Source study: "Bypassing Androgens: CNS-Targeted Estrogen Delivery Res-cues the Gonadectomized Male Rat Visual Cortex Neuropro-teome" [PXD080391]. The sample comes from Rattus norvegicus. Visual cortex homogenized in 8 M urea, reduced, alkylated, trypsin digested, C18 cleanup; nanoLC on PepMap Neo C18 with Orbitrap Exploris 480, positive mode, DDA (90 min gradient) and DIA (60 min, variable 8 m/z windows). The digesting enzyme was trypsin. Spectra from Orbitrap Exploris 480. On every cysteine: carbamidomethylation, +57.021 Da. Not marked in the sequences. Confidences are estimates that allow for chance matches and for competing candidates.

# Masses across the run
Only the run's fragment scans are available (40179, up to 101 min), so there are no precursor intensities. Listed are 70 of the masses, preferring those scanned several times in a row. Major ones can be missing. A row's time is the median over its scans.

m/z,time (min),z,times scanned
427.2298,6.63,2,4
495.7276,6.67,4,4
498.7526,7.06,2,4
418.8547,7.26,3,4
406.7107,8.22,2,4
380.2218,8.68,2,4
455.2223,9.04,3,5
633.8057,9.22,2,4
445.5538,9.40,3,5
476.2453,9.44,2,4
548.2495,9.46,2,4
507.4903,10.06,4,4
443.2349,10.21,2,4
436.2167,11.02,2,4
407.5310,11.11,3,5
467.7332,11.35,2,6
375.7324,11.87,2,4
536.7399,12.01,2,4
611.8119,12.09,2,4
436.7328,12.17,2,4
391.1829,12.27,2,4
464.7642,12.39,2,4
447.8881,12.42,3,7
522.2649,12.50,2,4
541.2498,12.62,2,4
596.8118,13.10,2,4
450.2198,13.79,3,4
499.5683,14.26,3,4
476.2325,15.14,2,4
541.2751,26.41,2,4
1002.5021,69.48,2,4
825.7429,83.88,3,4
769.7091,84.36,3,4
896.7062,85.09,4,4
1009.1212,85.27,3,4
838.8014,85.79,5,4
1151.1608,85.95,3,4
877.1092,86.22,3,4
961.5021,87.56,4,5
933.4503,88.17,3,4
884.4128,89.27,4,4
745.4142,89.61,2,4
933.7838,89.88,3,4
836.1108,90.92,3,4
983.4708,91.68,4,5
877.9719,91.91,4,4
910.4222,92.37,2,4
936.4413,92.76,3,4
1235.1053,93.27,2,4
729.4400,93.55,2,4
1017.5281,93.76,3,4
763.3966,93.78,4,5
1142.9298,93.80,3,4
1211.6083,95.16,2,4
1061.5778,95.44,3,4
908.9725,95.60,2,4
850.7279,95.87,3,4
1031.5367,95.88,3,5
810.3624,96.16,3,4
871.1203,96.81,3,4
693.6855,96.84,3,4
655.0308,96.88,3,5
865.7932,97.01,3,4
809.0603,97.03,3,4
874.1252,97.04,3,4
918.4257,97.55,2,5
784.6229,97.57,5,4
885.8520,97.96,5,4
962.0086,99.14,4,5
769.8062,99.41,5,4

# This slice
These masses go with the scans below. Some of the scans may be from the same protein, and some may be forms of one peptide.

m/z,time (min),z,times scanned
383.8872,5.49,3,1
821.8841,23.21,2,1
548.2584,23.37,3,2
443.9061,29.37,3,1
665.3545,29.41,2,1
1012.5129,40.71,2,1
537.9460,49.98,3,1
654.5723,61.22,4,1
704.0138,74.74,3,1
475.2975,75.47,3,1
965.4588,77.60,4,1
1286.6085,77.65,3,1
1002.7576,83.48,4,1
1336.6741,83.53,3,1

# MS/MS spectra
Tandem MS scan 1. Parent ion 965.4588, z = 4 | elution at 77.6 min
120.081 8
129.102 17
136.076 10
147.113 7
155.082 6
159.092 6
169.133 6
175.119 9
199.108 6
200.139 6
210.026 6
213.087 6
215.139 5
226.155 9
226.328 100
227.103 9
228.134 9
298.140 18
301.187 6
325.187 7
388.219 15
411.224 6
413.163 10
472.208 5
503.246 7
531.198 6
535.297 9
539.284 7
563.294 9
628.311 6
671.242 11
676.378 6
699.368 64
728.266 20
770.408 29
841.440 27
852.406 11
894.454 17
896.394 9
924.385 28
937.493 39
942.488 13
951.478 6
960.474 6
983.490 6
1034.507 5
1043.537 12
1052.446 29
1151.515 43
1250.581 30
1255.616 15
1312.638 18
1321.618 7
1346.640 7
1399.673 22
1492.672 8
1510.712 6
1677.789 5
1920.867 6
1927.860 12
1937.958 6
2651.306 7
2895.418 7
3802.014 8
Fragment annotation:
147.113	y1
301.187	y3
388.219	y4
503.246	y5
699.368	y7
770.408	y8
841.440	y9
942.488	y10
1043.537	y11
1255.616	y13
628.311	y13++
1312.638	y14
1399.673	y15
1937.958	y20
671.242	b6
728.266	b7
413.163	b8++
924.385	b9
1052.446	b10
1151.515	b11
1250.581	b12
1321.618	b13
1677.789	b16
1920.867	b18
129.102	y1-H2O
226.155	y2-H2O
1510.712	y16-NH3
960.474	y20-H2O++
896.394	a9
155.082	internal-GP
199.108	internal-PE-CO
200.139	internal-VQ-CO
213.087	internal-PD
227.103	internal-PE
228.134	internal-VQ
298.140	internal-PEA
325.187	internal-PVQ
411.224	internal-PEAL
539.284	internal-PEALQ
Candidates, best first: {"HSEEGMGPVQVVAENLDQPEALQSGPDTTAAPVDSGPK isolated at M+1": 0.98}
From: Proline-rich transmembrane protein 2 (Prrt2, D3ZFB6)

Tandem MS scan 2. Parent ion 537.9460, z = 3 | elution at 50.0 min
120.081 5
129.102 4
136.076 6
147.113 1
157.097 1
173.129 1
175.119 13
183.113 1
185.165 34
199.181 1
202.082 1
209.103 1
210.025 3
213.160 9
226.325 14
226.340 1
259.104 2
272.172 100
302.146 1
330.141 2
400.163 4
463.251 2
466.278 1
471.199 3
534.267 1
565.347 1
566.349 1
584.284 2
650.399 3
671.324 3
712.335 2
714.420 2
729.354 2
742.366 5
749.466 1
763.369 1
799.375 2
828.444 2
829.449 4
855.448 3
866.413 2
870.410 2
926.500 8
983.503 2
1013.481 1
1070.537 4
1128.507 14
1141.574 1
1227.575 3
Fragment annotation:
175.119	y1
272.172	y2
534.267	y4
671.324	y5
742.366	y6
855.448	y7
983.503	y8
1070.537	y9
1141.574	y10
213.160	b2
185.165	a2
129.102	internal-VG-CO
157.097	internal-VG
202.082	internal-SN
209.103	internal-AH
259.104	internal-GSN
330.141	internal-GSNA
400.163	internal-HFD
471.199	internal-AHFD
120.081	immonium F
Candidates, best first: {"IVGSNASQLAHFDPR": 0.99}
From: Glycerol-3-phosphate dehydrogenase [NAD(+)], cytoplasmic (Gpd1, O35077)

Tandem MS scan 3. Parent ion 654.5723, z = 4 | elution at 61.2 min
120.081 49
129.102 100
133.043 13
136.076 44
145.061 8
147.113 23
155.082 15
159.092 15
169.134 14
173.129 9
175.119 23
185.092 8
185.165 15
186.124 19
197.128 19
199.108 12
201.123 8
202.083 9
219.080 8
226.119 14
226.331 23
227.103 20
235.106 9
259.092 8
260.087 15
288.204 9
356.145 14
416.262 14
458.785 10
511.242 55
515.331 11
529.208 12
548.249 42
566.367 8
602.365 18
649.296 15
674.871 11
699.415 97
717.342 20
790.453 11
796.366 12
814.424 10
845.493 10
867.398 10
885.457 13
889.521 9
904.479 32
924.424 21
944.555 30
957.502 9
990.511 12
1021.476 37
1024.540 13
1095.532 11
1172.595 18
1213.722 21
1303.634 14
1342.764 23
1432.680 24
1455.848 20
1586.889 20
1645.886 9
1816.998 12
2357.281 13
Fragment annotation:
175.119	y1
416.262	y4
515.331	y5
602.365	y6
699.415	y7
957.502	y9
904.479	b7
1172.595	b11
1303.634	b12
1432.680	b13
356.145	internal-EPE
529.208	internal-PGGGME
159.092	immonium W
Candidates, best first: {"HPDRWIVPGGGMEPEEEPSVAAVR": 0.90}
From: Diphosphoinositol polyphosphate phosphohydrolase 1 (Nudt3, Q566C7)

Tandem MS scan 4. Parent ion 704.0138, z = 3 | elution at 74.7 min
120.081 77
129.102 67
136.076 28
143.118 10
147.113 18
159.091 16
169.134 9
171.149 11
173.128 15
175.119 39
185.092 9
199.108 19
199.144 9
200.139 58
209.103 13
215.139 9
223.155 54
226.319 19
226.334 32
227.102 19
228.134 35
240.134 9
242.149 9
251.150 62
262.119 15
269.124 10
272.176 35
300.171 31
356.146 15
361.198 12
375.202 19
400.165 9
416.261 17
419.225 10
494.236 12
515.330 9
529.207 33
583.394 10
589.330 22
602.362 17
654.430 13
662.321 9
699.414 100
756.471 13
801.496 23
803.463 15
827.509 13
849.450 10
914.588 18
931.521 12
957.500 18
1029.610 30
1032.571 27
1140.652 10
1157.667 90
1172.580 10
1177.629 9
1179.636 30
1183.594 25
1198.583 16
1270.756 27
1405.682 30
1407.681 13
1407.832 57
Against scan 3, the neutral mass is about 505.24 Da lighter. The peaks in common include scan 3's y1, y4, y5, y6, y7 and y9.
Fragment annotation:
175.119	y1
416.261	y4
515.330	y5
602.362	y6
699.414	y7
957.500	y9
1183.594	y11
300.171	b2
272.176	a2
159.091	immonium W
Candidates, best first: {"WIVPGGGMEPEEEPSVAAVR": 0.90}
From: Diphosphoinositol polyphosphate phosphohydrolase 1 (Nudt3, Q566C7)
Probable second peptide in the scan: HLQDLFAPLVVR (2+, m/z 704.41): b2 251.150, b4 494.236, y5 583.394, y6 654.430, y7 801.496, y8 914.588, y9 1029.610, y10 1157.667, y11 1270.756

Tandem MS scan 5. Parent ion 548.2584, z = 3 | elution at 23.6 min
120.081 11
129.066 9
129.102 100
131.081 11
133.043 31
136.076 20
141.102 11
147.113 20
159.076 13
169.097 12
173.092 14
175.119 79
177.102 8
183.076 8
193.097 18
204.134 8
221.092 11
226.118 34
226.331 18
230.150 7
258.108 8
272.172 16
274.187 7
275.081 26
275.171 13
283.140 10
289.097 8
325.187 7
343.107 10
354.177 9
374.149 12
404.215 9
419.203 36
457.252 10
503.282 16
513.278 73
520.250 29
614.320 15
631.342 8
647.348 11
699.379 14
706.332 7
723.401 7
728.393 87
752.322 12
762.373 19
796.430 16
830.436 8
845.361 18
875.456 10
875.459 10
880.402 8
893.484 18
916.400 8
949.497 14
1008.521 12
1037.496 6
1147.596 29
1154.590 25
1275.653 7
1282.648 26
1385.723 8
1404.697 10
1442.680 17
Fragment annotation:
175.119	y1
614.320	y5
513.278	y9++
1154.590	y10
1282.648	y11
1442.680	y12
1008.521	y9-NH3
183.076	b2-H2O
343.107	b3-H2O
173.092	a2
133.043	immonium C(cam)
Candidates, best first: {"EACQEPASRPEVNR": 0.90}
From: Proline-rich transmembrane protein 2 (Prrt2, D3ZFB6)

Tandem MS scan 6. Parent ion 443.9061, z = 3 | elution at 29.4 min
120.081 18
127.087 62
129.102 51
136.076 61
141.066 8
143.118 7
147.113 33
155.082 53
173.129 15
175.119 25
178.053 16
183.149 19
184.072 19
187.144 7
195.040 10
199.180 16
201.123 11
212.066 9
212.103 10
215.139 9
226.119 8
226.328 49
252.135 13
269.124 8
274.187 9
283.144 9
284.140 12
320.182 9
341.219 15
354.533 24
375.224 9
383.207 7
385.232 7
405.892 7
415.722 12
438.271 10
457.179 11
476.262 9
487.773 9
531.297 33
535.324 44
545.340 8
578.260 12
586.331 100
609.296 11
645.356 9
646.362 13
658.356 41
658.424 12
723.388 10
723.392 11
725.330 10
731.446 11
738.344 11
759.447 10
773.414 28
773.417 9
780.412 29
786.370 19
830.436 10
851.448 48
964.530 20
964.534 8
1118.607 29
Fragment annotation:
175.119	y1
586.331	y5
723.388	y6
780.412	y7
851.448	y8
964.534	y9
531.297	y10++
1118.607	y11
405.892	y12+++
212.103	b3
269.124	b4
252.135	internal-PGP
476.262	internal-PLAGH
Candidates, best first: {"GGPGPLAGHPQVSR": 0.99}
From: Protein transport protein Sec31A (Sec31a, Q9Z2Q1)

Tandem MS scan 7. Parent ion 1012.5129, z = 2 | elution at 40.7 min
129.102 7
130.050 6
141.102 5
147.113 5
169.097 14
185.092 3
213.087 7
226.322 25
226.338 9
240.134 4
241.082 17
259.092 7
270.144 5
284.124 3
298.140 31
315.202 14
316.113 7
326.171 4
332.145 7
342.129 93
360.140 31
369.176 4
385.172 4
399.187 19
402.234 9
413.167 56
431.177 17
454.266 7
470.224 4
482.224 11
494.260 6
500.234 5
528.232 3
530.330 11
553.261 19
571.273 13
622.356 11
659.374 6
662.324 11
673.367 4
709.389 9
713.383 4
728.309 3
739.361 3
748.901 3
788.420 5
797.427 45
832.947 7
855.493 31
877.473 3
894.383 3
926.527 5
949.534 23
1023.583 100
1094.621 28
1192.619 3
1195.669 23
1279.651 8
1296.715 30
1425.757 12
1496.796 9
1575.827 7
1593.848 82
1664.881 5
Fragment annotation:
147.113	y1
315.202	y3
402.234	y4
530.330	y5
659.374	y6
855.493	y8
926.527	y9
1023.583	y10
1094.621	y11
1195.669	y12
1296.715	y13
1425.757	y14
713.383	y14++
1496.796	y15
748.901	y15++
1593.848	y16
797.427	y16++
1664.881	y17
832.947	y17++
130.050	b1
259.092	b2
360.140	b3
431.177	b4
528.232	b5
728.309	b7
129.102	y1-H2O
1575.827	y16-H2O
788.420	y16-H2O++
241.082	b2-H2O
342.129	b3-H2O
413.167	b4-H2O
332.145	a3
500.234	a5
141.102	internal-AP-CO
169.097	internal-AP
185.092	internal-SP
240.134	internal-APA
270.144	internal-TAP
298.140	internal-PAE
326.171	internal-PVE
369.176	internal-APAE
399.187	internal-ETAP
454.266	internal-PVEK
494.260	internal-PAPVE
571.273	internal-PAETTA
622.356	internal-PAPVEK
Candidates, best first: {"[Acetyl]-SETAPAETTAPAPVEKSPAK": 0.99}
From: Histone H1.5 (H1-5, D3ZBN0)

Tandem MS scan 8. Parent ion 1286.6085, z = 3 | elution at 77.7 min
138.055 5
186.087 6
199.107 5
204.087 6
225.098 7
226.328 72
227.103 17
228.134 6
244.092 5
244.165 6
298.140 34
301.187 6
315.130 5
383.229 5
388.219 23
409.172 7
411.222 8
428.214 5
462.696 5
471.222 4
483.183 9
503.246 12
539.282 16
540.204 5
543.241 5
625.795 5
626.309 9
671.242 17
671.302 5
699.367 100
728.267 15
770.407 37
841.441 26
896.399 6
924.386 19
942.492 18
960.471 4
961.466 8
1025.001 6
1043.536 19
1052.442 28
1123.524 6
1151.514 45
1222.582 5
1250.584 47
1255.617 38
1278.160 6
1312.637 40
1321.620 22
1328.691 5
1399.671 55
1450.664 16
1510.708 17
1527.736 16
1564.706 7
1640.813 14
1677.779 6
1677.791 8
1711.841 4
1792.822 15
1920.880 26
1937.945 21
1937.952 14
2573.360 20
Fragment annotation:
244.165	y2
301.187	y3
388.219	y4
503.246	y5
699.367	y7
770.407	y8
841.441	y9
942.492	y10
1043.536	y11
1255.617	y13
1312.637	y14
1399.671	y15
1527.736	y16
1640.813	y17
1711.841	y18
1937.945	y20
225.098	b2
483.183	b4
540.204	b5
671.242	b6
728.267	b7
924.386	b9
462.696	b9++
1052.442	b10
1151.514	b11
1250.584	b12
625.795	b12++
1321.620	b13
1450.664	b14
1564.706	b15
1677.791	b16
1792.822	b17
1920.880	b18
1510.708	y16-NH3
960.471	y20-H2O++
1025.001	y21-NH3++
896.399	a9
1123.524	a11
1222.582	a12
199.107	internal-PE-CO
227.103	internal-PE
228.134	internal-VQ
244.092	internal-EN
298.140	internal-PEA
315.130	internal-AEN
411.222	internal-PEAL
428.214	internal-AENL
471.222	internal-NLDQ
539.282	internal-PEALQ
Candidates, best first: {"HSEEGMGPVQVVAENLDQPEALQSGPDTTAAPVDSGPK": 0.99}
From: Proline-rich transmembrane protein 2 (Prrt2, D3ZFB6)

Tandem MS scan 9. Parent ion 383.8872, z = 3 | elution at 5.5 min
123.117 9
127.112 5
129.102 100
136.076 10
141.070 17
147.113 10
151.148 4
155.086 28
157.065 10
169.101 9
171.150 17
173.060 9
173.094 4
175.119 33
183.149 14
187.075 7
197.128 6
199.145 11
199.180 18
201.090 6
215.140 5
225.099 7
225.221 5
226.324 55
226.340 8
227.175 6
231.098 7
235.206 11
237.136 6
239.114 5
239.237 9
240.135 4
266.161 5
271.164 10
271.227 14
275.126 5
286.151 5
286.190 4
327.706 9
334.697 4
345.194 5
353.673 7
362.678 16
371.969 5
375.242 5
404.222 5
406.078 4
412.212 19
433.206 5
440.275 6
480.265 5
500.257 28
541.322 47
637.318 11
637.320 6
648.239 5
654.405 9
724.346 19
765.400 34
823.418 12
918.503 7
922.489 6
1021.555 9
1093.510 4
Fragment annotation:
175.119	y1
500.257	y4
637.318	y5
724.346	y6
362.678	y6++
823.418	y7
412.212	y7++
922.489	y8
1021.555	y9
353.673	y6-H2O++
Candidates, best first: {"KVVVSHSTHR": 0.99}
From: Eukaryotic translation initiation factor 3 subunit M (Eif3m, A6HNV6)

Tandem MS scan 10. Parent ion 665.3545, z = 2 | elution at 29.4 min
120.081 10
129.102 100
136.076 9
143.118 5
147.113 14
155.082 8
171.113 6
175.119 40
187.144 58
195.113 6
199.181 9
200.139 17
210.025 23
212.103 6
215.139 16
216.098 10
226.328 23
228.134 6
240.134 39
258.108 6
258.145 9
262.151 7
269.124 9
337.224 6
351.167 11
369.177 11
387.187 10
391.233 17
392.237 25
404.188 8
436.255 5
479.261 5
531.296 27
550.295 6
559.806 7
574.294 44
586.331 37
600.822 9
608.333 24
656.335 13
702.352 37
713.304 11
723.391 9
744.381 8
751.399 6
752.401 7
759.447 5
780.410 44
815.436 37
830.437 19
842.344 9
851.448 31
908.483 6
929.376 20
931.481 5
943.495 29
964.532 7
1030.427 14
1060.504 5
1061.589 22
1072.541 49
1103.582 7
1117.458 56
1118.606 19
Same neutral mass as scan 6, at another charge and at about the same time. The peaks in common include that scan's y1, y5, y6, y7, y8, y9, y10++ and y11.
Fragment annotation:
175.119	y1
262.151	y2
586.331	y5
723.391	y6
780.410	y7
851.448	y8
964.532	y9
1061.589	y10
531.296	y10++
1118.606	y11
559.806	y11++
608.333	y12++
212.103	b3
269.124	b4
479.261	b6
550.295	b7
744.381	b9
436.255	internal-PGPLA
Candidates, best first: {"GGPGPLAGHPQVSR": 0.99}
From: Protein transport protein Sec31A (Sec31a, Q9Z2Q1)
Probable second peptide in the scan: TLSTSEQCYSR (2+, m/z 666.30): b2 215.139, y5 713.304, y6 842.344, y7 929.376, y8 1030.427, y9 1117.458

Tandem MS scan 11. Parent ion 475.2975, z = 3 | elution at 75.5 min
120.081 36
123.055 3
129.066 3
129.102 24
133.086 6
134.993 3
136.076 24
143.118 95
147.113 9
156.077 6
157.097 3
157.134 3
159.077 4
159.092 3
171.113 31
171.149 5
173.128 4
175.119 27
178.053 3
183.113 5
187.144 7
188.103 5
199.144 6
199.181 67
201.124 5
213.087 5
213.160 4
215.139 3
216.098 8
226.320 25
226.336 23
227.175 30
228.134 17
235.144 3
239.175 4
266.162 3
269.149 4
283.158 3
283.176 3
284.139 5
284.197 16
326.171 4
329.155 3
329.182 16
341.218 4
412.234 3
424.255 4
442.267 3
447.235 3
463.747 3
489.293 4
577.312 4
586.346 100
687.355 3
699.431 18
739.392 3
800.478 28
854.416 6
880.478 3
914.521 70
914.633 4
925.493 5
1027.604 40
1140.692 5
Fragment annotation:
175.119	y1
489.293	y3
586.346	y4
699.431	y5
800.478	y6
914.521	y7
1027.604	y8
1140.692	y9
171.113	b2
284.197	b3
143.118	a2
187.144	internal-TL-CO
188.103	internal-NT-CO
199.181	internal-LL-CO
215.139	internal-TL
216.098	internal-NT
227.175	internal-LL
228.134	internal-IN
284.139	internal-PW
329.182	internal-INT
341.218	internal-IIN
412.234	internal-PWK
442.267	internal-IINT
159.092	immonium W
Candidates, best first: {"GLLIINTLPWKR": 0.99}
From: Alpha-mannosidase 2C1 (Man2c1, F1LPQ3)

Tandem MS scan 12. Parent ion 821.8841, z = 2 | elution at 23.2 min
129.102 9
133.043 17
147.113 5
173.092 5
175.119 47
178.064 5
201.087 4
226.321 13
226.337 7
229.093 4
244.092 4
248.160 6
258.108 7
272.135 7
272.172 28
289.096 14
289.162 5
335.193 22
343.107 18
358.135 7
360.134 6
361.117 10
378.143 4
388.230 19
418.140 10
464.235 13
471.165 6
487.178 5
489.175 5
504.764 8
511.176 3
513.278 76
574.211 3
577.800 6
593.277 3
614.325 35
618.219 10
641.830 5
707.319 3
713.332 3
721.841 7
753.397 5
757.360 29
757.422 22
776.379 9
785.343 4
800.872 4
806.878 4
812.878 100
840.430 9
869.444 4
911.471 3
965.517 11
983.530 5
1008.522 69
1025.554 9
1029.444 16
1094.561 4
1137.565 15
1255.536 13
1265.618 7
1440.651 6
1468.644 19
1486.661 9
Same neutral mass as scan 5, in a different charge state and at about the same time. Shared peaks include that scan's y1, y5 and y9++.
Fragment annotation:
175.119	y1
289.162	y2
388.230	y3
614.325	y5
1025.554	y9
513.278	y9++
577.800	y10++
641.830	y11++
721.841	y12++
757.360	y13++
201.087	b2
361.117	b3
489.175	b4
618.219	b5
1029.444	b9
1255.536	b11
1468.644	b13
272.135	y2-NH3
753.397	y6-NH3
840.430	y7-NH3
911.471	y8-NH3
1008.522	y9-NH3
504.764	y9-NH3++
1137.565	y10-NH3
1265.618	y11-NH3
713.332	y12-NH3++
343.107	b3-H2O
471.165	b4-H2O
173.092	a2
1440.651	a13
812.878	prec-H2O++
258.108	internal-QE
289.096	internal-CQ
360.134	internal-ACQ
418.140	internal-CQE
133.043	immonium C(cam)
Candidates, best first: {"EACQEPASRPEVNR": 0.99}
From: Proline-rich transmembrane protein 2 (Prrt2, D3ZFB6)

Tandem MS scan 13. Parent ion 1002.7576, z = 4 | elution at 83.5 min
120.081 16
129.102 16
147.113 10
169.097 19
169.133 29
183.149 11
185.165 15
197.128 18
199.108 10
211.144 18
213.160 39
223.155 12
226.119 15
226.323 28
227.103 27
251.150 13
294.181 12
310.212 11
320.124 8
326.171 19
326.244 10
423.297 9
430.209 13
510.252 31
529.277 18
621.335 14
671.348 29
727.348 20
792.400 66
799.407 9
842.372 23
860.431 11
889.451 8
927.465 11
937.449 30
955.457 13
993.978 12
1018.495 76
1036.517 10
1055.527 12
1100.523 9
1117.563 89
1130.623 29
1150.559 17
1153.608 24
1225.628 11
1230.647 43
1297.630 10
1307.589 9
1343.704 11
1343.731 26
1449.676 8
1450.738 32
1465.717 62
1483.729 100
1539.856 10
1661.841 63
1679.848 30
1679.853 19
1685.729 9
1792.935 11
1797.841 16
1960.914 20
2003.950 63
Fragment annotation:
671.348	y7
799.407	y8
927.465	y9
1055.527	y10
1225.628	y12
1450.738	y14
860.431	b7
1153.608	b10
120.081	immonium F
Candidates, best first: {"KLPENFMPPVPITSPIMNPGGDPQPQGLQQQPSASGPR": 0.60}
From: Protein transport protein Sec31A (Sec31a, Q9Z2Q1), if the peptide is right

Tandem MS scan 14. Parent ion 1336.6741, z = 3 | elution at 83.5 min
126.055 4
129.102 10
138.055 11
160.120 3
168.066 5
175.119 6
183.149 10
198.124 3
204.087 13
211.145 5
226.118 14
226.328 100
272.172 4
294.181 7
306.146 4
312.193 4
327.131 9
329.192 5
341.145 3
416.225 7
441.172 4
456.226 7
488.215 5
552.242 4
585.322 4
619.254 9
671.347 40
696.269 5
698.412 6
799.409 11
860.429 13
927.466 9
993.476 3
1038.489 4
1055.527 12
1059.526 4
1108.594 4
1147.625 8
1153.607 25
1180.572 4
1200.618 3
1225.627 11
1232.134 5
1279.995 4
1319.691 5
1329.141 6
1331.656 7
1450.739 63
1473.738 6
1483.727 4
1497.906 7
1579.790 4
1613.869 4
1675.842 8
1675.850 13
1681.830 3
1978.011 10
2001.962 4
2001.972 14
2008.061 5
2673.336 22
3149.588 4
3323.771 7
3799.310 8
Fragment annotation:
175.119	y1
272.172	y2
329.192	y3
416.225	y4
671.347	y7
799.409	y8
927.466	y9
1055.527	y10
1225.627	y12
1450.739	y14
1675.850	y16
2001.972	y20
1180.572	y23++
860.429	b7
1153.607	b10
1038.489	y10-NH3
294.181	internal-PPV
312.193	internal-PIT
327.131	internal-PGGD
341.145	internal-PEN
456.226	internal-PIMN
488.215	internal-PENF
552.242	internal-PGGDPQ
619.254	internal-PENFM
Candidates, best first: {"KLPENFMPPVPITSPIMNPGGDPQPQGLQQQPSASGPR": 0.90}
From: Protein transport protein Sec31A (Sec31a, Q9Z2Q1)

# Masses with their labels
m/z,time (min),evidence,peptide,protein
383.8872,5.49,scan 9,KVVVSHSTHR,Eif3m
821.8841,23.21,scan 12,EACQEPASRPEVNR,Prrt2
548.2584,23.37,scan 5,EACQEPASRPEVNR,Prrt2
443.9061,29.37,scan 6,GGPGPLAGHPQVSR,Sec31a
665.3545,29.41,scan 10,GGPGPLAGHPQVSR,Sec31a
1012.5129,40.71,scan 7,[Acetyl]-SETAPAETTAPAPVEKSPAK,H1-5
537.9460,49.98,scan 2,IVGSNASQLAHFDPR,Gpd1
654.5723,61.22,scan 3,HPDRWIVPGGGMEPEEEPSVAAVR,Nudt3
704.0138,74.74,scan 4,WIVPGGGMEPEEEPSVAAVR,Nudt3
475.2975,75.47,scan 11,GLLIINTLPWKR,Man2c1
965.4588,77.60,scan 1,HSEEGMGPVQVVAENLDQPEALQSGPDTTAAPVDSGPK isolated at M+1,Prrt2
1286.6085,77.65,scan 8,HSEEGMGPVQVVAENLDQPEALQSGPDTTAAPVDSGPK,Prrt2
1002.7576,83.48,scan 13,KLPENFMPPVPITSPIMNPGGDPQPQGLQQQPSASGPR (uncertain),"Sec31a, if the peptide is right"
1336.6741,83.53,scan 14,KLPENFMPPVPITSPIMNPGGDPQPQGLQQQPSASGPR,Sec31a

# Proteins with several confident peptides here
- Scans 1, 5, 8 and 12: 2 peptides of Proline-rich transmembrane protein 2 (Prrt2, D3ZFB6). These scans cover residues 27-64 and 103-116 of its 344 residues.
- Scans 3 and 4: 2 peptides of Diphosphoinositol polyphosphate phosphohydrolase 1 (Nudt3, Q566C7). These scans cover residues 42-65 of its 168 residues.
- Scans 6, 10 and 14: 2 peptides of Protein transport protein Sec31A (Sec31a, Q9Z2Q1). These scans cover residues 812-825 and 1038-1075 of its 1249 residues. Scan 13 may belong here too.